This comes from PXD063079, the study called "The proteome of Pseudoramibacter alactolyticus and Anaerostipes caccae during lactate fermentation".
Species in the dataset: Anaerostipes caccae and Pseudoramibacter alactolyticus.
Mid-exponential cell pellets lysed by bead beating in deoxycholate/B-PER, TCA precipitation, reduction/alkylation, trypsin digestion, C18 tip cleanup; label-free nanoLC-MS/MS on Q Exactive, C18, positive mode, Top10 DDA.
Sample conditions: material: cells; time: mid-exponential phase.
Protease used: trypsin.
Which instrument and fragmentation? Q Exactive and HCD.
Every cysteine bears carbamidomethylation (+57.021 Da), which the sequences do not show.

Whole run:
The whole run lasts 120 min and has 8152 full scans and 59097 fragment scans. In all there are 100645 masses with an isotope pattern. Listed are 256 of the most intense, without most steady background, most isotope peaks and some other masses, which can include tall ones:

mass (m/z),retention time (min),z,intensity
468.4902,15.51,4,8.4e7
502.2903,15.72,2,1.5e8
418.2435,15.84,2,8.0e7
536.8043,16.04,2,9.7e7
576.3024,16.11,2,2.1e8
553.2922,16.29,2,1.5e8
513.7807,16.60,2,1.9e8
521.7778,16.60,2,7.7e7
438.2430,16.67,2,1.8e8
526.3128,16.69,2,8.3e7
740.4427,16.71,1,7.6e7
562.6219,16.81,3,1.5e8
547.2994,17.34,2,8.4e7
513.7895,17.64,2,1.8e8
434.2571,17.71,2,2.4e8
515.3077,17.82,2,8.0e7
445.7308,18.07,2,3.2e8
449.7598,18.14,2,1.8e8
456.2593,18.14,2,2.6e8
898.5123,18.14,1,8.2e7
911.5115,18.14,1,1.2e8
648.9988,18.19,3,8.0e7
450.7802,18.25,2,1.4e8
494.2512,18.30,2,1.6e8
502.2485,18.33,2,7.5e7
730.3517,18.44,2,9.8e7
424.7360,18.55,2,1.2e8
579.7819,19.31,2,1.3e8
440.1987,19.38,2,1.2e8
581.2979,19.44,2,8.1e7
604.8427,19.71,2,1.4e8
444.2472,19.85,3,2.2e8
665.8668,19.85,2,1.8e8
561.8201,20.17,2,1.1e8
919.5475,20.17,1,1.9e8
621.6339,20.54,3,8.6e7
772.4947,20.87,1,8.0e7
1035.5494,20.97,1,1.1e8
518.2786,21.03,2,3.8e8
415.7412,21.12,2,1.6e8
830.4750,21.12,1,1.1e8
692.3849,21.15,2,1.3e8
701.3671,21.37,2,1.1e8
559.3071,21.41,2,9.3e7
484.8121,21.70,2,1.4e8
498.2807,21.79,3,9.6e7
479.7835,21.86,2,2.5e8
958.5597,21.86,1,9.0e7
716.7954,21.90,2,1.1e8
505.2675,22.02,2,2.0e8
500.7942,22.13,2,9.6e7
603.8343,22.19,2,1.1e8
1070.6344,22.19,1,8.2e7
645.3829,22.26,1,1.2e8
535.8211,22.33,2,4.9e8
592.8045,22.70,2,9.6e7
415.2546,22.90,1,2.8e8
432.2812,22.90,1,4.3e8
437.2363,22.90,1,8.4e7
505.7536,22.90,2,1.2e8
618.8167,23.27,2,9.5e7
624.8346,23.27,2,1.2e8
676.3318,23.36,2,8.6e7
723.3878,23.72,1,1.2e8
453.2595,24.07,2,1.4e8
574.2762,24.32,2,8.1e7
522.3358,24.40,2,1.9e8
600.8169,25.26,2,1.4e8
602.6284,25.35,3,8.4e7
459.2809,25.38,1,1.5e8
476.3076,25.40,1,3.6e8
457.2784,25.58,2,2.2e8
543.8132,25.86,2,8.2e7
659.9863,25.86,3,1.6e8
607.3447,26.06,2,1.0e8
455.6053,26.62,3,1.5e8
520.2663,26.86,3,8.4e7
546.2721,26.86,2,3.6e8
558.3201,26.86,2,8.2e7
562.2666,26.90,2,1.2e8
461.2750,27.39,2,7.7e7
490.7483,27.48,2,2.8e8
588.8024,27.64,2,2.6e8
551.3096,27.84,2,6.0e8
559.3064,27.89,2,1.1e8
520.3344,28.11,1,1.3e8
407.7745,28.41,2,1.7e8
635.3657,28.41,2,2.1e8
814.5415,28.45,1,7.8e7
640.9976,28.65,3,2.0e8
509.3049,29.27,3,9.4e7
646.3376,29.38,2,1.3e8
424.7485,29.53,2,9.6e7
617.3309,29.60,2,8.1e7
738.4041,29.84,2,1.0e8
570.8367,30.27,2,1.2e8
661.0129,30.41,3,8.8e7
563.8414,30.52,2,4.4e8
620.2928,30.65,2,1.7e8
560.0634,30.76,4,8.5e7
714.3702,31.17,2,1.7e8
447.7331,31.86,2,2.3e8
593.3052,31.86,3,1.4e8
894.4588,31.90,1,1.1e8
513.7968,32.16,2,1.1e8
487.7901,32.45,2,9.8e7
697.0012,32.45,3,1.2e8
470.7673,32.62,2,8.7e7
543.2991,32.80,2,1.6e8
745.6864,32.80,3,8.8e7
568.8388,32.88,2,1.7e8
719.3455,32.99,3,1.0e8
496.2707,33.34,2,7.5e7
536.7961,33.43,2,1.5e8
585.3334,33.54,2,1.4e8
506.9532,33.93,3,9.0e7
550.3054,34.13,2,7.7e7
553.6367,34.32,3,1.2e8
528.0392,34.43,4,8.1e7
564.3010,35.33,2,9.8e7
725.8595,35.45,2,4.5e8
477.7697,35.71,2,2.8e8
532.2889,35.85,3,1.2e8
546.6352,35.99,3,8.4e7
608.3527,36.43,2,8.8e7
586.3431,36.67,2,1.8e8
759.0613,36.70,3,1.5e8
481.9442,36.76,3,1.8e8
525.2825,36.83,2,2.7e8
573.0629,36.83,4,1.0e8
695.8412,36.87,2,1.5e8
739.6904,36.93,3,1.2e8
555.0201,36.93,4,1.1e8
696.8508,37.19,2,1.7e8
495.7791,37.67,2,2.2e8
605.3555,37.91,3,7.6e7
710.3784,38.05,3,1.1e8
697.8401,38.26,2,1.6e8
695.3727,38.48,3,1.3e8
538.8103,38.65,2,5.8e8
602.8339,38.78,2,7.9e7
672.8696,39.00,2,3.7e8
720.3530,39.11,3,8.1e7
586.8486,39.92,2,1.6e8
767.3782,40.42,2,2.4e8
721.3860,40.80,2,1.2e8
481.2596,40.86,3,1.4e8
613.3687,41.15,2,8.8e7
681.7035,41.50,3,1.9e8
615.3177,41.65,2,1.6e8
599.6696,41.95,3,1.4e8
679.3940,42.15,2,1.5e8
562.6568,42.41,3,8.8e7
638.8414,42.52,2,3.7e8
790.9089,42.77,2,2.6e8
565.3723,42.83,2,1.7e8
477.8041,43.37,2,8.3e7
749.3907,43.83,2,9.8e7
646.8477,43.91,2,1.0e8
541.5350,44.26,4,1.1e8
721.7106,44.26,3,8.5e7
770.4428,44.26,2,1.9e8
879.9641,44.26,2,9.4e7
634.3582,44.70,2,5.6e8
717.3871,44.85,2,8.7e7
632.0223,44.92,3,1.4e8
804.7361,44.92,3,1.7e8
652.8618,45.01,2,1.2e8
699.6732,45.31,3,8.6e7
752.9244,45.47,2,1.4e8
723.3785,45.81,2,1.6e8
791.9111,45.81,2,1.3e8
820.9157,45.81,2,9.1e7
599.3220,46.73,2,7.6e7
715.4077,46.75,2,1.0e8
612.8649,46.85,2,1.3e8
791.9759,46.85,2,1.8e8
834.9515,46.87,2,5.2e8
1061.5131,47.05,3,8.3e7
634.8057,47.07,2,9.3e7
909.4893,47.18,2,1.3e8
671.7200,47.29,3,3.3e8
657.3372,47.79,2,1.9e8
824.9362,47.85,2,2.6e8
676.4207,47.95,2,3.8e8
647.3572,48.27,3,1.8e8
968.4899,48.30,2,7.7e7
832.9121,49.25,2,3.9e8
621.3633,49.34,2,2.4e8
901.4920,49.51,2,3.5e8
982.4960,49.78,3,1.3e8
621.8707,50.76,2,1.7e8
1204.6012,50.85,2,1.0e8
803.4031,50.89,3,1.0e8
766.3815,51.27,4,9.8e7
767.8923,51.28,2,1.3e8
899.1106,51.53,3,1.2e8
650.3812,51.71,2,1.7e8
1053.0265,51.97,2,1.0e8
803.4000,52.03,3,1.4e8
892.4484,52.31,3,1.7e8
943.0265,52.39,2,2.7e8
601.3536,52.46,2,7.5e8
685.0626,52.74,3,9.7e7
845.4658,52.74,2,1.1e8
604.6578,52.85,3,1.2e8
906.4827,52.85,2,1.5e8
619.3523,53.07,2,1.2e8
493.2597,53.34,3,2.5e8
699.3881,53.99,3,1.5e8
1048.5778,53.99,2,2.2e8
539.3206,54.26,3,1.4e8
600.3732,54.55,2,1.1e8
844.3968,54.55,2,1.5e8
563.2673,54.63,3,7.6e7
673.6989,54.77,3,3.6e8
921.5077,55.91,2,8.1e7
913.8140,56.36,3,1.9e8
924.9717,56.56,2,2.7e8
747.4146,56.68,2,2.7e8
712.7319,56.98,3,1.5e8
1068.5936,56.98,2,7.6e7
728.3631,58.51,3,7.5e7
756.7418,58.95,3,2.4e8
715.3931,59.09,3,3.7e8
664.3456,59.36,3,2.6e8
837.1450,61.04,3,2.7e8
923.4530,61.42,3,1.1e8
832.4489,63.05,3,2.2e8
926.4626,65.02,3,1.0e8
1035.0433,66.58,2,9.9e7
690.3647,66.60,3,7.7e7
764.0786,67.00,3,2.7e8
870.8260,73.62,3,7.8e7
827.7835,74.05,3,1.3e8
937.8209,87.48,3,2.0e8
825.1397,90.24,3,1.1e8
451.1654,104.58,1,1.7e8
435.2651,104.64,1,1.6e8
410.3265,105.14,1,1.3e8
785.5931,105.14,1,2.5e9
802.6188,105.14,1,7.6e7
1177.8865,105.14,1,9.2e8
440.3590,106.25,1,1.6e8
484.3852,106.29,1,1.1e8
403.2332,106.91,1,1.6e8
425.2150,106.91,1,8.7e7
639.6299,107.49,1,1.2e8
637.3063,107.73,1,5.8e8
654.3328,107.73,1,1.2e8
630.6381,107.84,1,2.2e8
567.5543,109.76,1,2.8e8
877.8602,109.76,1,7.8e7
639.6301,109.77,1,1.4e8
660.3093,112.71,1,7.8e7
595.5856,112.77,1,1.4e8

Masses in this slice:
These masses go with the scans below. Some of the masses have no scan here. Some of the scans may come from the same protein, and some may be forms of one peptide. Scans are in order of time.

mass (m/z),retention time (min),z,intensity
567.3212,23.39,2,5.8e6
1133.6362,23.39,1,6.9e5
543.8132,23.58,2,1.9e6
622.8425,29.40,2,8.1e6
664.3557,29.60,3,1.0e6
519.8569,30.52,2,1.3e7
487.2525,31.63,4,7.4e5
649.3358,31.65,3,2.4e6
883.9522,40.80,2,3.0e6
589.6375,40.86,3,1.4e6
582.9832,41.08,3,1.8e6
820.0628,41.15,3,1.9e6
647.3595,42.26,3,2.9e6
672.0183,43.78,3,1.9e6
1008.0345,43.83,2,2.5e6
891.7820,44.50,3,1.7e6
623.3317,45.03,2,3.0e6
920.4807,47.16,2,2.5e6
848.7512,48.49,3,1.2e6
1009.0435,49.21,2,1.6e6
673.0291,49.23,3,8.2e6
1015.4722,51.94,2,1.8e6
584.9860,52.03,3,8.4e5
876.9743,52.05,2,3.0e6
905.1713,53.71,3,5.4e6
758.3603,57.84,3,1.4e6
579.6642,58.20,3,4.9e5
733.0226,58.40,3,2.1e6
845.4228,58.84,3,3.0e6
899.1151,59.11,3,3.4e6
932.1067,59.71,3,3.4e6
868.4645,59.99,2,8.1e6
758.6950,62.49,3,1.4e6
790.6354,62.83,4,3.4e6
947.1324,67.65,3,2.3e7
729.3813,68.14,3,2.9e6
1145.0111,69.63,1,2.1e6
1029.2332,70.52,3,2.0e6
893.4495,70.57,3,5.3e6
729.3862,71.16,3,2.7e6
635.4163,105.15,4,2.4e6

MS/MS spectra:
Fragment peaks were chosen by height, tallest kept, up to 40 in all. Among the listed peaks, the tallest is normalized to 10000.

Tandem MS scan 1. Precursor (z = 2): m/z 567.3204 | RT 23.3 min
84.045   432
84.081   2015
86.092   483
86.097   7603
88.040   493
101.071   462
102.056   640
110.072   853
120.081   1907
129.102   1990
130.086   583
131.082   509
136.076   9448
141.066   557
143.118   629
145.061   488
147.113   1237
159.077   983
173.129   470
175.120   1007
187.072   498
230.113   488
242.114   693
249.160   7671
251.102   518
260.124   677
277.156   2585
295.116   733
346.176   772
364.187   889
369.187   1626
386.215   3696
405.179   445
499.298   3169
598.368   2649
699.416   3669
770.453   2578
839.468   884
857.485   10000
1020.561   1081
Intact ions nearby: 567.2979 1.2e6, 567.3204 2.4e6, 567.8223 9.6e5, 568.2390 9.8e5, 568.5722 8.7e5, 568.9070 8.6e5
Suggested sequence: LYSATVIPNR
ID confidence: 99%
Protein: DNA-directed RNA polymerase subunit beta (rpoB, B0MHE5, Anaerostipes caccae)
Peak labels: y1 +R 175.120, y3 +PN 386.215, y4 +I 499.298, y5 +V 598.368, y6 +T 699.416, y7 +A 770.453, y8 +S 857.485, b2 +LY 277.156, b3 +S 364.187, y3-NH3 369.187, y8-H2O 839.468, b3-H2O 346.176, a2 249.160, SA-CO internal 131.082, SA-H2O internal 141.066, SA internal 159.077, SAT-H2O internal 242.114, YS internal 251.102, SAT internal 260.124, immonium L/I 86.097, immonium Y 136.076

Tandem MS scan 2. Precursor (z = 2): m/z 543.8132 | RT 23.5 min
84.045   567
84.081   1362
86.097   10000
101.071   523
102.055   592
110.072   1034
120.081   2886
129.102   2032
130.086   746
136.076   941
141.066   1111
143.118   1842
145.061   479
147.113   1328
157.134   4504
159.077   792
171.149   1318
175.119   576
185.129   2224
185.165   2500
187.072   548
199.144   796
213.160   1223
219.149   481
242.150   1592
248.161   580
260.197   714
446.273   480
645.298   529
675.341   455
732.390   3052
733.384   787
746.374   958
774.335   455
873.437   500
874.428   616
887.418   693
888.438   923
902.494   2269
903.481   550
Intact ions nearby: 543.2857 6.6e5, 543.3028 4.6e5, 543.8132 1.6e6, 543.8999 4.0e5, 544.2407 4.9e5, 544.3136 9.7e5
Suggested sequence: ALGIGTNAEIK
ID confidence: 99%
Protein: DNA-directed RNA polymerase subunit beta (rpoB, B0MHE5, Anaerostipes caccae)
Peak labels: y1 +K 147.113, y2 +I 260.197, y7 732.390, y9 +GI 902.494, b2 +AL 185.129, b3 +G 242.150, y1-H2O 129.102, y1-NH3 130.086, a2 157.134, GT-H2O internal 141.066, GT internal 159.077, immonium E-H2O 84.045, immonium K-NH3 84.081, immonium L/I 86.097, immonium E 102.055

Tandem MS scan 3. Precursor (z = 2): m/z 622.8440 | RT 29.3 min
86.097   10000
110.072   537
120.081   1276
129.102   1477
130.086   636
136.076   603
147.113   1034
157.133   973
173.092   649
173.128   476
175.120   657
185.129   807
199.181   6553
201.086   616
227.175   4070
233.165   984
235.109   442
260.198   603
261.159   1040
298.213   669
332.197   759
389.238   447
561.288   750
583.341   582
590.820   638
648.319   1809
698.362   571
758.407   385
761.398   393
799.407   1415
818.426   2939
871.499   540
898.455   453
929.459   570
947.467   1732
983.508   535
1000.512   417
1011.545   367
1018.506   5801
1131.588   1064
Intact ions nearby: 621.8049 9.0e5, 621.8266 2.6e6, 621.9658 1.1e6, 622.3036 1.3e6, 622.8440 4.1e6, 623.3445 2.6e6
Suggested sequence: ILAEGLSGDELK
ID confidence: 99%
Protein: DNA-directed RNA polymerase subunit beta (rpoB, B0MHE5, Anaerostipes caccae)
Peak labels: y1 +K 147.113, y2 +L 260.198, y3 +E 389.238, y5 +GD 561.288, y6 +S 648.319, y7 +L 761.398, y8 +G 818.426, y9 +E 947.467, y10 +A 1018.506, y11 +L 1131.588, b2 +IL 227.175, b3 +A 298.213, y1-H2O 129.102, y1-NH3 130.086, y9-H2O 929.459, a2 199.181, LA-CO internal 157.133, AE-CO internal 173.092, LA internal 185.129, AE internal 201.086, immonium L/I 86.097

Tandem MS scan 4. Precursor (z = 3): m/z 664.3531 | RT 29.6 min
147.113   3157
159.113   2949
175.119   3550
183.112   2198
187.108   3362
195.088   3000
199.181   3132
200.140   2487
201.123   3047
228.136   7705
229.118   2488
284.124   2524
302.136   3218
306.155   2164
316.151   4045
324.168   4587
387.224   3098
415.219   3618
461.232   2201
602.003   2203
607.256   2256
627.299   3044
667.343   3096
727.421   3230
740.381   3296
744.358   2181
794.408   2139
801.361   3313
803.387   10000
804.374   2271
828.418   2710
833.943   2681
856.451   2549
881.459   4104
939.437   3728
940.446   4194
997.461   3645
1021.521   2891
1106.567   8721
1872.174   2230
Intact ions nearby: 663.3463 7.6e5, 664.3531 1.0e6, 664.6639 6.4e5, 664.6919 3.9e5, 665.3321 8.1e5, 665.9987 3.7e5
Suggested sequence: SVHHGYIGGLLEHSVSVAK with an M+1 precursor
ID confidence: 90%
Protein: HDIG domain protein (ANACAC_02494, B0MFF9, Anaerostipes caccae)
Peak labels: y1 +K 147.113, y3 2+ +VA 159.113, y7 727.421, y8 +E 856.451, y16 2+ 833.943, b2 +SV 187.108, b3 +H 324.168, b4 +H 461.232, b7 +GYI 794.408, b10 +GGL 1021.521, y2-H2O 200.140, y2-NH3 201.123, y4-NH3 387.224, b3-H2O 306.155, b16-H2O 2+ 828.418, IGG internal 228.136

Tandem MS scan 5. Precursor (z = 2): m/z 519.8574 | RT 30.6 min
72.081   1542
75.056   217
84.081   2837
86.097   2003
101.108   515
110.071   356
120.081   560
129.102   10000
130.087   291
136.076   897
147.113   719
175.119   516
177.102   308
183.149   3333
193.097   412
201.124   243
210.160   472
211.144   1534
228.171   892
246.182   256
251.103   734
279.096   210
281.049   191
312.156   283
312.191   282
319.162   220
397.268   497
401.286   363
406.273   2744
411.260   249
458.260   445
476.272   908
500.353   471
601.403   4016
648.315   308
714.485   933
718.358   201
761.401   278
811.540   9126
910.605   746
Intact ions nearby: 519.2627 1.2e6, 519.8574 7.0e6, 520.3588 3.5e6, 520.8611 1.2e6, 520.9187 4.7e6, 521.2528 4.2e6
Suggested sequence: KVPITVLIR
ID confidence: 99%
Protein: DNA-directed RNA polymerase subunit beta (rpoB, B0MHE5, Anaerostipes caccae)
Peak labels: y1 +R 175.119, y3 +LI 401.286, y4 +V 500.353, y5 +T 601.403, y6 +I 714.485, y7 +P 811.540, y7 2+ 406.273, y8 +V 910.605, b2 +KV 228.171, y7-H2O 2+ 397.268, b2-H2O 210.160, b2-NH3 211.144, a1 101.108, TV internal 201.124, PIT internal 312.191, VPIT internal 411.260, immonium V 72.081, immonium K-NH3 84.081, immonium L/I 86.097

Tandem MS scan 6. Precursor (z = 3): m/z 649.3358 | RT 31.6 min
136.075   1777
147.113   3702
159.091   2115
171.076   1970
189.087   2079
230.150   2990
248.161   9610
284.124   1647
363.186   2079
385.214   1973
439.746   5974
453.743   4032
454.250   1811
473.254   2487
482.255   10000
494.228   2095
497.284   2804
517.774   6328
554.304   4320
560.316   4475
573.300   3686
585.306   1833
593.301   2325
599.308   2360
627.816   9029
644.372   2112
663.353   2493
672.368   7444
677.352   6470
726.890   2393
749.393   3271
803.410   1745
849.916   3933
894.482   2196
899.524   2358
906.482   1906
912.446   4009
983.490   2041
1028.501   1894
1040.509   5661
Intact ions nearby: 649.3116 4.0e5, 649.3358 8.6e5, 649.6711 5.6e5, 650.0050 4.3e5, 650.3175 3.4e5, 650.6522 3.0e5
Suggested sequence: DTSLRVPHGAYGVVMDTK
ID confidence: 99%
Protein: DNA-directed RNA polymerase subunit beta (rpoB, B0MHE5, Anaerostipes caccae)
Peak labels: y1 +K 147.113, y2 +T 248.161, y3 +D 363.186, y4 +M 494.228, y5 +V 593.301, y7 +GV 749.393, y8 +Y 912.446, y9 +A 983.490, y10 +G 1040.509, b5 573.300, b6 +V 672.368, b7 2+ +P 385.214, b8 +H 906.482, b8 2+ 453.743, b9 2+ +G 482.255, b10 2+ +A 517.774, b11 2+ +Y 599.308, b12 2+ +G 627.816, b13 2+ +V 677.352, b14 2+ +V 726.890, b16 2+ +MD 849.916, y2-H2O 230.150, b9-H2O 2+ 473.254, a2 189.087, a6 644.372, immonium Y 136.075

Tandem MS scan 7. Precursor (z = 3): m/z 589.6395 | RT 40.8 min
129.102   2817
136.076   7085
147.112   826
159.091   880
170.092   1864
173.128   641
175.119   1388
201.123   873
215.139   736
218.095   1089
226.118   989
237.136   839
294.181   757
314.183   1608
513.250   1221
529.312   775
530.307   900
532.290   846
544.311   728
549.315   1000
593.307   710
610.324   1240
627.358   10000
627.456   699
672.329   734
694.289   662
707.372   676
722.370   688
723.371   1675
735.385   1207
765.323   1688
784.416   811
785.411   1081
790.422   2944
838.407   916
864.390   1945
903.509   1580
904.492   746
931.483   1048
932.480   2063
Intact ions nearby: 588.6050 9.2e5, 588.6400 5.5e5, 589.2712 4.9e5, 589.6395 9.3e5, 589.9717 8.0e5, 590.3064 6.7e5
Suggested sequence: LCEQYAVLYPQLNR
ID confidence: 90%
Protein: HDIG domain protein (ANACAC_02494, B0MFF9, Anaerostipes caccae)
Peak labels: y1 +R 175.119, y4 +QLN 530.307, y5 +P 627.358, y5 2+ 314.183, y6 +Y 790.422, y7 +L 903.509, b5 694.289, b6 +A 765.323, b7 +V 864.390, y5-NH3 610.324, PQ internal 226.118, immonium Y 136.076

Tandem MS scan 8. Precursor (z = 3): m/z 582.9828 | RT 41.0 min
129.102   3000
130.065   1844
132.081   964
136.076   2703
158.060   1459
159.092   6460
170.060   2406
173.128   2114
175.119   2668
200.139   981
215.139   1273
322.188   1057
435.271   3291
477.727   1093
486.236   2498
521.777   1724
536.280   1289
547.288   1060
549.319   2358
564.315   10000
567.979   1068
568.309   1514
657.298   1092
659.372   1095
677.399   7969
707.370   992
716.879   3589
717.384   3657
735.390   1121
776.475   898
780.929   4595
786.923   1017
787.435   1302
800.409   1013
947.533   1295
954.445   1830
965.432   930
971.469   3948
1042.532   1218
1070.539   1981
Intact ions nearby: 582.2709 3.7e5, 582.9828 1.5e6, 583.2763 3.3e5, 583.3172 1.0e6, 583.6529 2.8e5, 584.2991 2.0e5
Suggested sequence: WKDRVDGNVIEFLR
ID confidence: 99%
Protein: DNA-directed RNA polymerase subunit beta (rpoB, B0MHE5, Anaerostipes caccae)
Peak labels: y1 +R 175.119, y3 +FL 435.271, y4 +E 564.315, y5 +I 677.399, y6 +V 776.475, y8 +GN 947.533, y11 2+ +RVD 659.372, y12 2+ +D 716.879, y13 2+ +K 780.929, b6 800.409, b8 +GN 971.469, b8 2+ 486.236, b9 +V 1070.539, b13 2+ 786.923, y4-NH3 547.288, b8-NH3 954.445, b8-NH3 2+ 477.727, immonium W 159.092, y12 2+ isotope 717.384

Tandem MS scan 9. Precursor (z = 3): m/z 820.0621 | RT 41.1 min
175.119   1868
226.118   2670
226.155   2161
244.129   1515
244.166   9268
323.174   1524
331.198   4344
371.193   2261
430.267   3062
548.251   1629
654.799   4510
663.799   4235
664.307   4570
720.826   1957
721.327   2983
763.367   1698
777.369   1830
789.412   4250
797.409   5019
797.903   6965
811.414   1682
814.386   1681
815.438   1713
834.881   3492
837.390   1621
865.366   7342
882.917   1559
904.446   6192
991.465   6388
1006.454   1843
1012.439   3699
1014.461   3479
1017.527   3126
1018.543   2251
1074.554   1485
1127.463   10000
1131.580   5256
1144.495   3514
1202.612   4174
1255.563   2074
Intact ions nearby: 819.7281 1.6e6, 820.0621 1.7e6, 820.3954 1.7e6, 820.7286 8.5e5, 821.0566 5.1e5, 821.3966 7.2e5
Suggested sequence: FREDTSEFDKANLDLMDVSPK with an M+1 precursor
ID confidence: 99%
Protein: DNA-directed RNA polymerase subunit beta (rpoB, B0MHE5, Anaerostipes caccae)
Peak labels: y2 +PK 244.166, y3 +S 331.198, y4 +V 430.267, y7 +LMD 789.412, y8 +D 904.446, y9 +L 1017.527, y10 +N 1131.580, y11 +A 1202.612, b4 548.251, b7 +TSE 865.366, b8 +F 1012.439, b9 +D 1127.463, b10 +K 1255.563, b11 2+ +A 663.799, b12 2+ +N 720.826, b13 2+ +L 777.369, b14 2+ +D 834.881, b17 2+ +LMD 1014.461, y2-H2O 226.155, b11-H2O 2+ 654.799, b15-NH3 2+ 882.917, DK internal 244.129, b11 2+ isotope 664.307, b12 2+ isotope 721.327

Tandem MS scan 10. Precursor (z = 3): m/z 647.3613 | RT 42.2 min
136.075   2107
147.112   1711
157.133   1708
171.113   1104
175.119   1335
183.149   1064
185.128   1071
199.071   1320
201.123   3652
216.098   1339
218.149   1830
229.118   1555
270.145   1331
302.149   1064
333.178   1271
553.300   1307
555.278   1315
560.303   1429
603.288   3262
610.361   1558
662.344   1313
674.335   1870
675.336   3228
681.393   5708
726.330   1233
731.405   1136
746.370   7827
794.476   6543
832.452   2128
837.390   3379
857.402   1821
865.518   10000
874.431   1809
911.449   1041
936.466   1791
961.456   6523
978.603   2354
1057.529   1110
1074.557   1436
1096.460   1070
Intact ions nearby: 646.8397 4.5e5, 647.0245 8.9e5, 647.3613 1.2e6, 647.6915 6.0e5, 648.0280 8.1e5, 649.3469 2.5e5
Suggested sequence: KPALAEALALSQADNLDAK with an M+1 precursor
ID confidence: 99%
Protein: HDIG domain protein (ANACAC_02494, B0MFF9, Anaerostipes caccae)
Peak labels: y1 +K 147.112, y2 +A 218.149, y3 +D 333.178, y5 +NL 560.303, y6 +D 675.336, y7 +A 746.370, y8 +Q 874.431, y9 +S 961.456, y10 +L 1074.557, b6 610.361, b7 +A 681.393, b8 +L 794.476, b9 +A 865.518, b10 +L 978.603, y2-NH3 201.123, y8-NH3 857.402, y10-NH3 1057.529, AL-CO internal 157.133, AL internal 185.128, SQ internal 216.098, LD internal 229.118, PALAEA internal 553.300

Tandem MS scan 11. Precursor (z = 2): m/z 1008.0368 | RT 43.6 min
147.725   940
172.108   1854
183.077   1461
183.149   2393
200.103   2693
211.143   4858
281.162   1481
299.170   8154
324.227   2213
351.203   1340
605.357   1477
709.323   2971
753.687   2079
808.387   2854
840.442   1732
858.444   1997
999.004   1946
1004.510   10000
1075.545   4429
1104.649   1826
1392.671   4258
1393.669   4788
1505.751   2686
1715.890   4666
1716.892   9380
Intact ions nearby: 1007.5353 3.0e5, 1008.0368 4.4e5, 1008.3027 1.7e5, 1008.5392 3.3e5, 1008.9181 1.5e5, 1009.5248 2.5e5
Suggested sequence: QAVPLLSTEAPVVGTGMESK with an M+1 precursor
ID confidence: 90%
Protein: DNA-directed RNA polymerase subunit beta (rpoB, B0MHE5, Anaerostipes caccae)
Peak labels: y7 709.323, y8 +V 808.387, y10 +PV 1004.510, y11 +A 1075.545, y14 +STE 1392.671, y15 +L 1505.751, y17 +PL 1715.890, y17 2+ 858.444, b2 +QA 200.103, b3 +V 299.170, b2-NH3 183.077, b3-H2O 281.162, a2 172.108, PL-CO internal 183.149, PL internal 211.143, PLL internal 324.227, y14 isotope 1393.669, y17 isotope 1716.892

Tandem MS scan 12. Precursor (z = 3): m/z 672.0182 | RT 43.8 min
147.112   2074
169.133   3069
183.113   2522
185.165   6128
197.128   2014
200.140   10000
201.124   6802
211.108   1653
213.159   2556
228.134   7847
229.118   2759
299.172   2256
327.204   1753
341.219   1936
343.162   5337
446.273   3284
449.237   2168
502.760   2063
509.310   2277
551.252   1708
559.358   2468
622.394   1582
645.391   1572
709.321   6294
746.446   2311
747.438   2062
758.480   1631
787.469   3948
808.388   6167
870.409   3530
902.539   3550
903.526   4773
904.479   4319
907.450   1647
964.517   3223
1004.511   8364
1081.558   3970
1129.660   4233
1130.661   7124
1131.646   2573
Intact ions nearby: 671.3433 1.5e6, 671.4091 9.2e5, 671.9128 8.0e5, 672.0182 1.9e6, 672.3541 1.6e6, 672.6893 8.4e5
Suggested sequence: QAVPLLSTEAPVVGTGMESK
ID confidence: 85%
Protein: DNA-directed RNA polymerase subunit beta (rpoB, B0MHE5, Anaerostipes caccae)
Peak labels: y1 +K 147.112, y5 551.252, y7 +GT 709.321, y8 +V 808.388, y9 +V 907.450, y10 +P 1004.511, y10 2+ 502.760, b3 +QAV 299.172, b5 +PL 509.310, b6 +L 622.394

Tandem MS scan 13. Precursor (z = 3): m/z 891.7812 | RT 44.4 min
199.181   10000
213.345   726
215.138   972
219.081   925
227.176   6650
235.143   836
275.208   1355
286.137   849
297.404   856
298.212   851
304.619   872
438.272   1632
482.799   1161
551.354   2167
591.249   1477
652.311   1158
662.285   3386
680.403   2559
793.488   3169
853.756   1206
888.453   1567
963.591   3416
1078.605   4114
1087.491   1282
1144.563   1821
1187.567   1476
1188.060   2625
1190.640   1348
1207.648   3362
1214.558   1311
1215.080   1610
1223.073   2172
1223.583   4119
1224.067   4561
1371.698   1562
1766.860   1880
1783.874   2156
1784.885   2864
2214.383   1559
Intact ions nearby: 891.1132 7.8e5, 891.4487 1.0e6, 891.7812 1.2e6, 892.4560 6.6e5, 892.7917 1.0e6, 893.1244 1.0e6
Suggested sequence: ILASMEKDPSDNYEDGLLELYKK with an M+2 precursor
ID confidence: 95%
Protein: DNA-directed RNA polymerase subunit beta (rpoB, B0MHE5, Anaerostipes caccae)
Peak labels: y2 +KK 275.208, y3 +Y 438.272, y4 +L 551.354, y5 +E 680.403, y6 +L 793.488, y8 +GL 963.591, y9 +D 1078.605, y10 +E 1207.648, y15 1783.874, y21 2+ 1223.073, b2 +IL 227.176, b3 +A 298.212, b8 888.453, b11 +PSD 1187.567, y10-NH3 1190.640, y15-NH3 1766.860, y21-NH3 2+ 1214.558, a2 199.181, SM internal 219.081, y21 2+ isotope 1223.583, y15 isotope 1784.885

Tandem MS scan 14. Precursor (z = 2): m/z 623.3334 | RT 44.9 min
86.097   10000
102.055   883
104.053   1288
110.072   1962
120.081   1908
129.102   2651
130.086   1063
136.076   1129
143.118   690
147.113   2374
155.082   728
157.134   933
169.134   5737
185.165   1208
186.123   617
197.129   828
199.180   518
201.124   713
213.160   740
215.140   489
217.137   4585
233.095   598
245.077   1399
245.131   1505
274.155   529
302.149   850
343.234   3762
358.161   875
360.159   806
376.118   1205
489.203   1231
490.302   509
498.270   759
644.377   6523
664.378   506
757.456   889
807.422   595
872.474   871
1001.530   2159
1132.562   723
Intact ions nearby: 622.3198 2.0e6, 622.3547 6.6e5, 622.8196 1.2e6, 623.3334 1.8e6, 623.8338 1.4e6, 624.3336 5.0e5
Suggested sequence: LMDEIPGFPVK
ID confidence: 99%
Protein: HDIG domain protein (ANACAC_02494, B0MFF9, Anaerostipes caccae)
Peak labels: y1 +K 147.113, y3 +PV 343.234, y4 +F 490.302, y6 +PG 644.377, y7 +I 757.456, y9 +DE 1001.530, y10 +M 1132.562, b2 +LM 245.131, b3 +D 360.159, b4 +E 489.203, y1-H2O 129.102, y1-NH3 130.086, a2 217.137, PG internal 155.082, PV-CO internal 169.134, PV internal 197.129, DE internal 245.077, PGF internal 302.149, DEI internal 358.161, MDE internal 376.118, PGFPV internal 498.270, immonium L/I 86.097, immonium E 102.055, immonium M 104.053, immonium F 120.081

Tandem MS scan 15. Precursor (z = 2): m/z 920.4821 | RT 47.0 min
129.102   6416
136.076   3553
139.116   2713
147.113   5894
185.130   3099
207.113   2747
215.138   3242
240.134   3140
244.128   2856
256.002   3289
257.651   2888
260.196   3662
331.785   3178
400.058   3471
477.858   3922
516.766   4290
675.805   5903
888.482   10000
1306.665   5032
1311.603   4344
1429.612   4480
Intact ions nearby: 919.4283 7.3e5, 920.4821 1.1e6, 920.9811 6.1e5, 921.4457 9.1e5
Suggested sequence: not identified

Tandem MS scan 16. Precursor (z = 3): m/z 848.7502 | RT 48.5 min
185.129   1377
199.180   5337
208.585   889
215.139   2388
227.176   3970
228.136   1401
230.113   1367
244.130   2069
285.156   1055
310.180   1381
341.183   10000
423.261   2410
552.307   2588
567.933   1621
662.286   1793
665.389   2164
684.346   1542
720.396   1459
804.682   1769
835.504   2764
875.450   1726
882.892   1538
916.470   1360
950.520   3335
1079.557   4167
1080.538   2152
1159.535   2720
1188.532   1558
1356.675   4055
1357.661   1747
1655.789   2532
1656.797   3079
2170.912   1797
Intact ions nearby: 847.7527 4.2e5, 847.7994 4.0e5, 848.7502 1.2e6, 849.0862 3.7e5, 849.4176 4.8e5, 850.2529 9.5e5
Suggested sequence: ILASMEKDPSDNYEDGLLELYK with an M+1 precursor
ID confidence: 85%
Protein: DNA-directed RNA polymerase subunit beta (rpoB, B0MHE5, Anaerostipes caccae)
Peak labels: y2 +YK 310.180, y3 +L 423.261, y4 +E 552.307, y5 +L 665.389, y7 +GL 835.504, y8 +D 950.520, y9 +E 1079.557, y11 +NY 1356.675, y14 +PSD 1655.789, b2 +IL 227.176, a2 199.180, LA internal 185.129, KD internal 244.130, KDP internal 341.183, y14 isotope 1656.797

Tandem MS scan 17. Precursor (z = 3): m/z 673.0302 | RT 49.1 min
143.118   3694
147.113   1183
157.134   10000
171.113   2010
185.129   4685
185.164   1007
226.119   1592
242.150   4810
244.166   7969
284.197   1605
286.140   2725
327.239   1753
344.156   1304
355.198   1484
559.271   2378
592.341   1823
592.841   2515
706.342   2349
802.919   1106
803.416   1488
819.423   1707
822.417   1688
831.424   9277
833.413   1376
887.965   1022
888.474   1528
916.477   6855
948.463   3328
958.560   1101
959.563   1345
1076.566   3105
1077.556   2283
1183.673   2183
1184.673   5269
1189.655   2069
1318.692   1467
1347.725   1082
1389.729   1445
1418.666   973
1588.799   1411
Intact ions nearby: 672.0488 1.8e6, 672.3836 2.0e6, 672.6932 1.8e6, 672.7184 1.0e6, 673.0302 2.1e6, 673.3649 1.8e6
Suggested sequence: ALGIGTNAEIKELFGEEPK with an M+1 precursor
ID confidence: 99%
Protein: DNA-directed RNA polymerase subunit beta (rpoB, B0MHE5, Anaerostipes caccae)
Peak labels: y1 +K 147.113, y2 +P 244.166, y5 +GEE 559.271, y6 +F 706.342, y7 +L 819.423, y8 +E 948.463, y9 +K 1076.566, y10 +I 1189.655, y11 +E 1318.692, y12 +A 1389.729, y14 2+ +TN 802.919, y15 2+ +G 831.424, y16 2+ +I 887.965, y17 2+ +G 916.477, b2 +AL 185.129, b3 +G 242.150, y3-H2O 355.198, y15-H2O 2+ 822.417, a2 157.134, LG-CO internal 143.118, LG internal 171.113, LGI internal 284.197, GTNA internal 344.156, y14 2+ isotope 803.416, y16 2+ isotope 888.474

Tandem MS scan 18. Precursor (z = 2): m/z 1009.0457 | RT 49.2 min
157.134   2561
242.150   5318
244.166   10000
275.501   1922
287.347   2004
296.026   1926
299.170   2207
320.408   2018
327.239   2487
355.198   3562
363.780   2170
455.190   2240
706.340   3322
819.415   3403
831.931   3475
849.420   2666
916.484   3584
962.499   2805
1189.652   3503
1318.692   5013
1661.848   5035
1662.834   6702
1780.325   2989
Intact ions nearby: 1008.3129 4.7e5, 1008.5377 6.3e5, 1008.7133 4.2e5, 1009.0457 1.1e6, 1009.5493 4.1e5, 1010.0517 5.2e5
Suggested sequence: ALGIGTNAEIKELFGEEPK with an M+1 precursor
ID confidence: 90%
Protein: DNA-directed RNA polymerase subunit beta (rpoB, B0MHE5, Anaerostipes caccae)
Peak labels: y2 +PK 244.166, y6 706.340, y7 +L 819.415, y10 +IKE 1189.652, y11 +E 1318.692, y15 1661.848, y17 2+ +GI 916.484, b3 +ALG 242.150, y3-H2O 355.198, a2 157.134

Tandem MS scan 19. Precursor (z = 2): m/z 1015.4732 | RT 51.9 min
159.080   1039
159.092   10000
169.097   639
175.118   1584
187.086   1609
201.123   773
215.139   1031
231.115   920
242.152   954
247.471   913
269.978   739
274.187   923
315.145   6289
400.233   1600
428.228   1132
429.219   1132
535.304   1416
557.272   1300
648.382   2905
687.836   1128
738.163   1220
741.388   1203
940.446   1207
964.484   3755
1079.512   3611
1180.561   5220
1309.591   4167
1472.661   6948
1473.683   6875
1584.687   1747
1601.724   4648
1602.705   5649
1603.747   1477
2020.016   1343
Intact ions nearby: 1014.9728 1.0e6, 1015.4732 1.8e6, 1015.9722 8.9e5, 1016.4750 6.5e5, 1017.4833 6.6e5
Suggested sequence: GAWLEYETDSNDIFNVR with an M+1 precursor
ID confidence: 99%
Protein: DNA-directed RNA polymerase subunit beta (rpoB, B0MHE5, Anaerostipes caccae)
Peak labels: y1 +R 175.118, y2 +V 274.187, y4 +FN 535.304, y5 +I 648.382, y8 +SND 964.484, y9 +D 1079.512, y10 +T 1180.561, y11 +E 1309.591, y12 +Y 1472.661, y13 +E 1601.724, b3 +GAW 315.145, b4 +L 428.228, b5 +E 557.272, y13-NH3 1584.687, a4 400.233, immonium W 159.092

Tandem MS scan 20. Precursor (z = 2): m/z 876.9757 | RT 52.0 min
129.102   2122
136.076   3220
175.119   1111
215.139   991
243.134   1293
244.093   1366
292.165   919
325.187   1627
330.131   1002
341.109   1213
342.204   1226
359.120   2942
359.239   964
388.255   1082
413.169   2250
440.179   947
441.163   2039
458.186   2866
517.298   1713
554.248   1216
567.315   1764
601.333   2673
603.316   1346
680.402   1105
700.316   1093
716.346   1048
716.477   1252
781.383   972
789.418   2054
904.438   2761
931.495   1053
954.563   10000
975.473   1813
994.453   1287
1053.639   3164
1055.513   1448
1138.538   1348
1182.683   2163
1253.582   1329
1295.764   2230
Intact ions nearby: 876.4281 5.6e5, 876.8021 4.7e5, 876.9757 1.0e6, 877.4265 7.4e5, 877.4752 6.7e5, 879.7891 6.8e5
Suggested sequence: QDDVLEVPNLIEIQK
ID confidence: 99%
Protein: DNA-directed RNA polymerase subunit beta (rpoB, B0MHE5, Anaerostipes caccae)
Peak labels: y3 +IQK 388.255, y4 +E 517.298, y8 954.563, y9 +V 1053.639, y10 +E 1182.683, y11 +L 1295.764, b2 +QD 244.093, b3 +D 359.120, b4 +V 458.186, b6 +LE 700.316, y1-H2O 129.102, b3-H2O 341.109, b4-H2O 440.179, b4-NH3 441.163, b5-NH3 554.248, LE-CO internal 215.139, LE internal 243.134, PNL internal 325.187, DDV internal 330.131, VLE internal 342.204, PNLIE internal 567.315, PNLIEI internal 680.402

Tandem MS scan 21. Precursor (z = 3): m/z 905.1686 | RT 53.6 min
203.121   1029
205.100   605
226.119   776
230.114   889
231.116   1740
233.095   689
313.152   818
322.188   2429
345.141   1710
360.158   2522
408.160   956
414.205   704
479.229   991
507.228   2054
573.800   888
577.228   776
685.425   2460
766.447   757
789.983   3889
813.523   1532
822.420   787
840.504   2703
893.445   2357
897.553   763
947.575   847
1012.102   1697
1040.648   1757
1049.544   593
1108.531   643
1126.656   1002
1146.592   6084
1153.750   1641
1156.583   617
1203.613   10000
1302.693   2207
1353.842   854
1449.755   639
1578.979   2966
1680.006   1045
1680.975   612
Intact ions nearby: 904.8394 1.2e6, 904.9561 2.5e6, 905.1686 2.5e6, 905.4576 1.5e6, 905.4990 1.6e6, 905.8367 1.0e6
Suggested sequence: MTTQDIETITPQSLINIKPVTAAVK with an M+1 precursor
ID confidence: 90%
Protein: DNA-directed RNA polymerase subunit beta (rpoB, B0MHE5, Anaerostipes caccae)
Peak labels: y7 685.425, y8 +K 813.523, y10 +NI 1040.648, y11 +I 1153.750, y13 +SL 1353.842, y15 +PQ 1578.979, y15 2+ 789.983, y16 +T 1680.006, y16 2+ 840.504, y18 2+ +TI 947.575, y19 2+ +E 1012.102, b2 +MT 233.095, b5 +TQD 577.228, a2 205.100, PQS internal 313.152, TQD internal 345.141

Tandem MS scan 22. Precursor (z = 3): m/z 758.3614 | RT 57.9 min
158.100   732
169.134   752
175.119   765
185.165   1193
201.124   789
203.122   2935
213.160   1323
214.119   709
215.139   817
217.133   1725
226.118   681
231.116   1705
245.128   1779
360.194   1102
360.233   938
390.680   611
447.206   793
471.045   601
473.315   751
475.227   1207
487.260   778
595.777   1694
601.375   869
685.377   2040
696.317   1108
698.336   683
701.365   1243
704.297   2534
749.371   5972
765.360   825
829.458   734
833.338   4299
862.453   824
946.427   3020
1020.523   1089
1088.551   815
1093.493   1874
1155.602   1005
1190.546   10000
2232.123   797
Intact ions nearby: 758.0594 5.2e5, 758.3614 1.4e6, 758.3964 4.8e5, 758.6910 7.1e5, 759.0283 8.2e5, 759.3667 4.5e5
Suggested sequence: MVFSVATSM[+15.9949]IPFLENDDANR
ID confidence: 90%
Protein: DNA-directed RNA polymerase subunit beta (rpoB, B0MHE5, Anaerostipes caccae)
Peak labels: y1 +R 175.119, y4 +DAN 475.227, y6 +ND 704.297, y7 +E 833.338, y8 +L 946.427, y9 +F 1093.493, y10 +P 1190.546, y10 2+ 595.777, b2 +MV 231.116, b4-H2O 447.206, a2 203.122, PF-CO internal 217.133, PF internal 245.128, PFLE internal 487.260

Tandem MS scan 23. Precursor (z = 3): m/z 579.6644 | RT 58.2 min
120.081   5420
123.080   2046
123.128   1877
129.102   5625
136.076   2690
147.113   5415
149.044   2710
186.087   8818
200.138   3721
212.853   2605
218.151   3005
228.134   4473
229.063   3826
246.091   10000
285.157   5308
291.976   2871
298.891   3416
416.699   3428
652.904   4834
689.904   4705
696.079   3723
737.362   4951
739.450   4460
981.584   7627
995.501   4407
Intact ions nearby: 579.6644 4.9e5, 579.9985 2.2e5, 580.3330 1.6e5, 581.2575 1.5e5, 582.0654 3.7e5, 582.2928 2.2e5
Suggested sequence: MNIGQVLEIHLSLAAK
ID confidence: 90%
Protein: DNA-directed RNA polymerase subunit beta (rpoB, B0MHE5, Anaerostipes caccae)
Peak labels: y1 +K 147.113, y2 +A 218.151, y7 739.450, y9 +EI 981.584, y13 2+ 689.904, b2 +MN 246.091, y1-H2O 129.102, y2-H2O 200.138, b2-NH3 229.063, NIG internal 285.157

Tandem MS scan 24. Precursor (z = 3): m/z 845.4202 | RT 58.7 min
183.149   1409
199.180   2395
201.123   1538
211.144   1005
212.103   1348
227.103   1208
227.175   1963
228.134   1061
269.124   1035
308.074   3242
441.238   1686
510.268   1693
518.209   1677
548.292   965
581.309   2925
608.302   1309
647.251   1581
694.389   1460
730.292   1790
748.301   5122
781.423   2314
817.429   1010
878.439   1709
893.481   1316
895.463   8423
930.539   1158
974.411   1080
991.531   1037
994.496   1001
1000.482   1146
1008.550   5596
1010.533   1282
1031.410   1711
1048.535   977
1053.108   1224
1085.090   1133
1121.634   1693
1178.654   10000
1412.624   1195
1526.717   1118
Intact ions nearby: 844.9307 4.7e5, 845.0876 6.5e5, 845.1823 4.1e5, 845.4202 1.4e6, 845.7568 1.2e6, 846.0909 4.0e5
Suggested sequence: M[+15.9949]CPIETPEGPNIGLINSLATYAR with an M+1 precursor
ID confidence: 99%
Protein: DNA-directed RNA polymerase subunit beta (rpoB, B0MHE5, Anaerostipes caccae)
Peak labels: y4 510.268, y5 +A 581.309, y6 +L 694.389, y7 +S 781.423, y8 +N 895.463, y9 +I 1008.550, y10 +L 1121.634, y11 +G 1178.654, y17 2+ 893.481, b2 +M[+15.9949]C 308.074, b4 +PI 518.209, b5 +E 647.251, b6 +T 748.301, b9 +PEG 1031.410, b13 1412.624, y8-NH3 878.439, y9-NH3 991.531, b6-H2O 730.292, PI-CO internal 183.149, LI-CO internal 199.180, SL internal 201.123, PI internal 211.144, PN internal 212.103, PE internal 227.103, LI internal 227.175, NI internal 228.134, GPN internal 269.124, PIET internal 441.238, PEGPNI internal 608.302

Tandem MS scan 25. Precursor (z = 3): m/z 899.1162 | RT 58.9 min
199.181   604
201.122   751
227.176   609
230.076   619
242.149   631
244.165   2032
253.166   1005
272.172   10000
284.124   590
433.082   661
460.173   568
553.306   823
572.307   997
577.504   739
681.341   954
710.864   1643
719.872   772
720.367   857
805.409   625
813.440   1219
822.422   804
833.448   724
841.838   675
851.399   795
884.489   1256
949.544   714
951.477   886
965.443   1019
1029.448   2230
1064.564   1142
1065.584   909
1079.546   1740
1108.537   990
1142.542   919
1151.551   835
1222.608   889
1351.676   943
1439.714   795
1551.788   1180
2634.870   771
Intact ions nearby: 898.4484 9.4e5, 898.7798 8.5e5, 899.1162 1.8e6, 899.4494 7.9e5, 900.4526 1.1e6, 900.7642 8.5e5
Suggested sequence: IRPGEPLSVDSAESLINSM[+15.9949]FFDPR with an M+2 precursor
ID confidence: 90%
Protein: DNA-directed RNA polymerase subunit beta (rpoB, B0MHE5, Anaerostipes caccae)
Peak labels: y2 +PR 272.172, y5 +FFD 681.341, y8 +NSM[+15.9949] 1029.448, y9 +I 1142.542, b5 553.306, b9 949.544, b10 +D 1064.564, b13 +SAE 1351.676, b14 2+ +S 719.872, b15 +L 1551.788, y7-CH4SO 851.399, y8-CH4SO 965.443, b2-NH3 253.166, b8-NH3 833.448, b14-H2O 2+ 710.864, LI-CO internal 199.181, LS internal 201.122, LI internal 227.176, PGE internal 284.124, b14 2+ isotope 720.367

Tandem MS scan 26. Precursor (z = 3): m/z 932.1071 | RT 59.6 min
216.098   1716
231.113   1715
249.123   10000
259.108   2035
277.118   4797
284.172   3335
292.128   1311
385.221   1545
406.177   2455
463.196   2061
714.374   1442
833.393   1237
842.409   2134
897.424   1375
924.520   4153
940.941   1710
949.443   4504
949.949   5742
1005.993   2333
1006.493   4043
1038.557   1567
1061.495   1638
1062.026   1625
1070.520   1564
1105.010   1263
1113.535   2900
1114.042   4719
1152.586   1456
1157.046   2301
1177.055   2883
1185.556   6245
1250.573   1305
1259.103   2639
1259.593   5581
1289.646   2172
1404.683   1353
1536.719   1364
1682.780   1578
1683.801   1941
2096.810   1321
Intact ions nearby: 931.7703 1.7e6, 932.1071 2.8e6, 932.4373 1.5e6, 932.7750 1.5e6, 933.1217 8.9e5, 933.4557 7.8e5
Suggested sequence: EFFGSSQLSQFMDHNNPLSELTHK with an M+1 precursor
ID confidence: 99%
Protein: DNA-directed RNA polymerase subunit beta (rpoB, B0MHE5, Anaerostipes caccae)
Peak labels: y2 +HK 284.172, y3 +T 385.221, y6 +SEL 714.374, y8 +PL 924.520, y9 +N 1038.557, y10 +N 1152.586, y11 +H 1289.646, y12 +D 1404.683, y14 +FM 1682.780, y16 2+ +SQ 949.443, y17 2+ +L 1005.993, y19 2+ +SQ 1113.535, y20 2+ +S 1157.046, y21 2+ +G 1185.556, y22 2+ +F 1259.103, b2 +EF 277.118, y14-NH3 2+ 833.393, y15-NH3 2+ 897.424, y16-NH3 2+ 940.941, y18-NH3 2+ 1061.495, y19-NH3 2+ 1105.010, y21-NH3 2+ 1177.055, y22-NH3 2+ 1250.573, b2-H2O 259.108, b3-H2O 406.177, b4-H2O 463.196, a2 249.123, SQ internal 216.098, FGS internal 292.128, y16 2+ isotope 949.949, y17 2+ isotope 1006.493, y19 2+ isotope 1114.042

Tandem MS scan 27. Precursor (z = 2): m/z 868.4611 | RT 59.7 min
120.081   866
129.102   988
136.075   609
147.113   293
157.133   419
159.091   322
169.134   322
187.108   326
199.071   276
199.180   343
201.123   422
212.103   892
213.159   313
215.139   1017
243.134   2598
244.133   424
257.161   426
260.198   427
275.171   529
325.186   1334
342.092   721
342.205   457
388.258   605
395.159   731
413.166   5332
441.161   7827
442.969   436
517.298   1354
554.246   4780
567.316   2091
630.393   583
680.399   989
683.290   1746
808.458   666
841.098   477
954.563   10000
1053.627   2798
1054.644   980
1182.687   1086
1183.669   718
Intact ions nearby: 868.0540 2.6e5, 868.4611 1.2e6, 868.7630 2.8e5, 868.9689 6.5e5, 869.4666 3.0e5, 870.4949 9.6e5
Compared with scan 20, the neutral mass is about 17.03 Da lighter. Shared peaks include that scan's y3, y4, y8, y9 and y10. Shifted by that mass: that scan's b3 to 342.092, b4 to 441.161, b6 to 683.290.
Suggested sequence: [-17.0265]-QDDVLEVPNLIEIQK
ID confidence: 99%
Protein: DNA-directed RNA polymerase subunit beta (rpoB, B0MHE5, Anaerostipes caccae)
Peak labels: y1 +K 147.113, y2 +Q 275.171, y3 +I 388.258, y4 +E 517.298, y8 954.563, y9 +V 1053.627, y10 +E 1182.687, b3 +[-17.0265]-QDD 342.092, b4 +V 441.161, b5 +L 554.246, b6 +E 683.290, y1-H2O 129.102, y2-H2O 257.161, a2 199.071, a4 413.166, PN internal 212.103, VL internal 213.159, LE-CO internal 215.139, LE internal 243.134, PNL internal 325.186, VLE internal 342.205, PNLIE internal 567.316, PNLIEI internal 680.399

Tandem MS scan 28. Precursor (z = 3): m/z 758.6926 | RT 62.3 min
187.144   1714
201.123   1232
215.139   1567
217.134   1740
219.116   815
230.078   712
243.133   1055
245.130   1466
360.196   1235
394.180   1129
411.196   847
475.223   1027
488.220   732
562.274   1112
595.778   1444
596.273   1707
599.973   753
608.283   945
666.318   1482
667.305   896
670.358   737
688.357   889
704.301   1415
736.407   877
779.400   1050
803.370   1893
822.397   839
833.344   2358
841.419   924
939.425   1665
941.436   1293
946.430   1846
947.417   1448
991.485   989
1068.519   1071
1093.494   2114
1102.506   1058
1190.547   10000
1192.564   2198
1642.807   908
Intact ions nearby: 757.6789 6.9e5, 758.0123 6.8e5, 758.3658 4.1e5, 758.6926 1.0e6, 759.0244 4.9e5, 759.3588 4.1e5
Suggested sequence: M[+15.9949]VFSVATSMIPFLENDDANR with an M+1 precursor
ID confidence: 90%
Protein: DNA-directed RNA polymerase subunit beta (rpoB, B0MHE5, Anaerostipes caccae)
Peak labels: y3 +ANR 360.196, y4 +D 475.223, y6 +ND 704.301, y7 +E 833.344, y8 +L 946.430, y9 +F 1093.494, y10 +P 1190.547, y10 2+ 595.778, b3 +M[+15.9949]VF 394.180, y14-NH3 2+ 803.370, b5-H2O 562.274, a2 219.116, LE-CO internal 215.139, PF-CO internal 217.134, ND internal 230.078, LE internal 243.133, PF internal 245.130

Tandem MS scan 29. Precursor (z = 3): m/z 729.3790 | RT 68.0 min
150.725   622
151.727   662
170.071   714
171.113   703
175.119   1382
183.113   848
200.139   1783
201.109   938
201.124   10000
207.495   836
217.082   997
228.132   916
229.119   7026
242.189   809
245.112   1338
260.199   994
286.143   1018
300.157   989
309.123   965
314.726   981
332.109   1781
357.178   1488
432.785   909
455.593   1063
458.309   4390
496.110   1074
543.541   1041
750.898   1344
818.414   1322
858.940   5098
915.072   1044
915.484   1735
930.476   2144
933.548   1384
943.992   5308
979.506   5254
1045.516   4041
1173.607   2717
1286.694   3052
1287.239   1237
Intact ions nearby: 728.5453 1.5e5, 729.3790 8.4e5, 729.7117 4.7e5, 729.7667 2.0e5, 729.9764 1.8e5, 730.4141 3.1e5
Suggested sequence: DLAGLSEDVLKDLDEN[+0.9840]GIIR
ID confidence: 95%
Protein: DNA-directed RNA polymerase subunit beta (rpoB, B0MHE5, Anaerostipes caccae)
Peak labels: y1 +R 175.119, y4 +GII 458.309, y8 930.476, y9 +D 1045.516, y10 +K 1173.607, y11 +L 1286.694, y13 2+ +DV 750.898, y15 2+ +SE 858.940, y16 2+ +L 915.484, y17 2+ +G 943.992, y18 2+ +A 979.506, b2 +DL 229.119, b3 +A 300.157, b4 +G 357.178, a2 201.124, GL internal 171.113, SE internal 217.082, SED internal 332.109

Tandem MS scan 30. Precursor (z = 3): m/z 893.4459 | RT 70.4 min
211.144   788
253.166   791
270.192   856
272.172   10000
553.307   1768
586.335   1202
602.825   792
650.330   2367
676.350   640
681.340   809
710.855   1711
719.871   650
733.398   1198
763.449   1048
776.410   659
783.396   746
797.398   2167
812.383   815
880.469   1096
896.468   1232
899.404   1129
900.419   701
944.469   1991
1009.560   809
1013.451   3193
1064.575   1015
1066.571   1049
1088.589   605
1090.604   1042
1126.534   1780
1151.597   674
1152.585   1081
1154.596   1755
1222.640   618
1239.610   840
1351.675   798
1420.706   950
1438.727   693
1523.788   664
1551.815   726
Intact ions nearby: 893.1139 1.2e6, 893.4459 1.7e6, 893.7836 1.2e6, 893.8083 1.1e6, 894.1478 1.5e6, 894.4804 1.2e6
Suggested sequence: IRPGEPLSVDSAESLINSMFFDPR with an M+1 precursor
ID confidence: 99%
Protein: DNA-directed RNA polymerase subunit beta (rpoB, B0MHE5, Anaerostipes caccae)
Peak labels: y2 +PR 272.172, y5 +FFD 681.340, y6 +M 812.383, y7 +S 899.404, y8 +N 1013.451, y9 +I 1126.534, y10 +L 1239.610, b2 +IR 270.192, b5 +PGE 553.307, b7 +PL 763.449, b10 +SVD 1064.575, b11 +S 1151.597, b12 +A 1222.640, b13 +E 1351.675, b13 2+ 676.350, b14 +S 1438.727, b14 2+ 719.871, b15 +L 1551.815, b15 2+ 776.410, b2-NH3 253.166, b12-H2O 2+ 602.825, b14-H2O 1420.706, b14-H2O 2+ 710.855, PL internal 211.144

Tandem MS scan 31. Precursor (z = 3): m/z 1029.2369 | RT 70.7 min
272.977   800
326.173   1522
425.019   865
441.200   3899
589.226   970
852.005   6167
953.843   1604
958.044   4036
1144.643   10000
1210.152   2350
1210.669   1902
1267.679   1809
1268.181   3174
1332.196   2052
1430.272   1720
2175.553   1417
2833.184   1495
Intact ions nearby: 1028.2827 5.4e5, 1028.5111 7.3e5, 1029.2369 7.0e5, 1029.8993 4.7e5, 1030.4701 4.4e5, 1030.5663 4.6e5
Suggested sequence: ILPVEDMPYLPN[+0.9840]GRPLDIVLNPLGVPSR
ID confidence: 90%
Protein: DNA-directed RNA polymerase subunit beta (rpoB, B0MHE5, Anaerostipes caccae)
Peak labels: y16 2+ 852.005, y18 2+ +PN[+0.9840] 958.044, y21 2+ +PYL 1144.643, y23 2+ +DM 1267.679, y24 2+ +E 1332.196, y26 2+ +PV 1430.272, y26 3+ 953.843, PVE internal 326.173, PVED internal 441.200, y23 2+ isotope 1268.181

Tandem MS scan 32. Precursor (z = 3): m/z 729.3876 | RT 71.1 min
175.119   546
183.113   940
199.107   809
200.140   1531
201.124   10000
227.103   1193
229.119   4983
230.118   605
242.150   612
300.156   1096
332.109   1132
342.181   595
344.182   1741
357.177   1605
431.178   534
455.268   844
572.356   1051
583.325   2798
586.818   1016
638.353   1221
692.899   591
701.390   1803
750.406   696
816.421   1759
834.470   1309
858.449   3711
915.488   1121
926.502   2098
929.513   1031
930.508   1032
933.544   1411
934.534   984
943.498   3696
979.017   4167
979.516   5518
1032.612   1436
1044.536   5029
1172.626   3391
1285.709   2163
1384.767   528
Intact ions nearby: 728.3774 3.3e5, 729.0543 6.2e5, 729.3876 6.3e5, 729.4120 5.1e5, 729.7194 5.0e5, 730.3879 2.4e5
Suggested sequence: DLAGLSEDVLKDLDENGIIR with an M+1 precursor
ID confidence: 99%
Protein: DNA-directed RNA polymerase subunit beta (rpoB, B0MHE5, Anaerostipes caccae)
Peak labels: y1 +R 175.119, y5 572.356, y6 +E 701.390, y7 +D 816.421, y8 +L 929.513, y9 +D 1044.536, y10 +K 1172.626, y10 2+ 586.818, y11 +L 1285.709, y12 +V 1384.767, y12 2+ 692.899, y13 2+ +D 750.406, y15 2+ +SE 858.449, y17 2+ +GL 943.498, y18 2+ +A 979.017, b2 +DL 229.119, b3 +A 300.156, b4 +G 357.177, a2 201.124, LAG internal 242.150, SED internal 332.109, SEDV internal 431.178, y8 isotope 930.508, y18 2+ isotope 979.516

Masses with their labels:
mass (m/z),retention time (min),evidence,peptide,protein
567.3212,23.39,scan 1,LYSATVIPNR,rpoB
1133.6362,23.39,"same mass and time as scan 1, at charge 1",LYSATVIPNR,rpoB
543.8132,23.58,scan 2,ALGIGTNAEIK,rpoB
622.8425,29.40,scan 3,ILAEGLSGDELK,rpoB
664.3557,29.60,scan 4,SVHHGYIGGLLEHSVSVAK with an M+1 precursor,HDIG domain protein (B0MFF9)
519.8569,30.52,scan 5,KVPITVLIR,rpoB
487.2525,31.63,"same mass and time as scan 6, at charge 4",DTSLRVPHGAYGVVMDTK,rpoB
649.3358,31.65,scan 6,DTSLRVPHGAYGVVMDTK,rpoB
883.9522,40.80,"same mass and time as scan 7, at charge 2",LCEQYAVLYPQLNR,HDIG domain protein (B0MFF9)
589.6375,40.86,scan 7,LCEQYAVLYPQLNR,HDIG domain protein (B0MFF9)
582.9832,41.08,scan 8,WKDRVDGNVIEFLR,rpoB
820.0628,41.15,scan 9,FREDTSEFDKANLDLMDVSPK with an M+1 precursor,rpoB
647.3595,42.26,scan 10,KPALAEALALSQADNLDAK with an M+1 precursor,HDIG domain protein (B0MFF9)
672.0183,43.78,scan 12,QAVPLLSTEAPVVGTGMESK,rpoB
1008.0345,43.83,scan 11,QAVPLLSTEAPVVGTGMESK with an M+1 precursor,rpoB
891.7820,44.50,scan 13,ILASMEKDPSDNYEDGLLELYKK with an M+2 precursor,rpoB
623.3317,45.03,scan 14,LMDEIPGFPVK,HDIG domain protein (B0MFF9)
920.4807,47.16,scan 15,not assigned,-
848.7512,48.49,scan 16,ILASMEKDPSDNYEDGLLELYK with an M+1 precursor,rpoB
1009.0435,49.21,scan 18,ALGIGTNAEIKELFGEEPK with an M+1 precursor,rpoB
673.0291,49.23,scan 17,ALGIGTNAEIKELFGEEPK with an M+1 precursor,rpoB
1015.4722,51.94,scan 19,GAWLEYETDSNDIFNVR with an M+1 precursor,rpoB
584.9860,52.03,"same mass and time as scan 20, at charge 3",QDDVLEVPNLIEIQK,rpoB
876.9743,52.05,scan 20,QDDVLEVPNLIEIQK,rpoB
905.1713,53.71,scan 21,MTTQDIETITPQSLINIKPVTAAVK with an M+1 precursor,rpoB
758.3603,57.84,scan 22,MVFSVATSM[+15.9949]IPFLENDDANR,rpoB
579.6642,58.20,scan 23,MNIGQVLEIHLSLAAK,rpoB
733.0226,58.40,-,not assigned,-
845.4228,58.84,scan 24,M[+15.9949]CPIETPEGPNIGLINSLATYAR with an M+1 precursor,rpoB
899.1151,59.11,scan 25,IRPGEPLSVDSAESLINSM[+15.9949]FFDPR with an M+2 precursor,rpoB
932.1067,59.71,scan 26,EFFGSSQLSQFMDHNNPLSELTHK with an M+1 precursor,rpoB
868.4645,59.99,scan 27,[-17.0265]-QDDVLEVPNLIEIQK,rpoB
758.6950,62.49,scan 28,M[+15.9949]VFSVATSMIPFLENDDANR with an M+1 precursor,rpoB
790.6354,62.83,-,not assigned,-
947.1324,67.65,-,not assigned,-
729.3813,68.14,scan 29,DLAGLSEDVLKDLDEN[+0.9840]GIIR,rpoB
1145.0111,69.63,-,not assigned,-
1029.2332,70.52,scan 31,ILPVEDMPYLPN[+0.9840]GRPLDIVLNPLGVPSR,rpoB
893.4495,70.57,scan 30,IRPGEPLSVDSAESLINSMFFDPR with an M+1 precursor,rpoB
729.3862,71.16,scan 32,DLAGLSEDVLKDLDENGIIR with an M+1 precursor,rpoB
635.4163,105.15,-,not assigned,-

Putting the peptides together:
- Scans 1, 2, 3, 5, 6, 8, 9, 11, 12, 13, 16, 17, 18, 19, 20, 21, 22, 23, 24, 25, 26, 27, 28, 29, 30, 31 and 32: 21 peptides of DNA-directed RNA polymerase subunit beta (rpoB, B0MHE5, Anaerostipes caccae). These scans cover residues 56-70, 195-221, 227-301, 408-419, 493-541, 572-594, 657-697, 707-726, 866-885, 928-945, 992-1035 and 1076-1089 of its 1300 residues.
- Scans 4, 7, 10 and 14: 4 peptides of HDIG domain protein (ANACAC_02494, B0MFF9, Anaerostipes caccae). These scans cover residues 151-183, 229-239 and 262-280 of its 313 residues.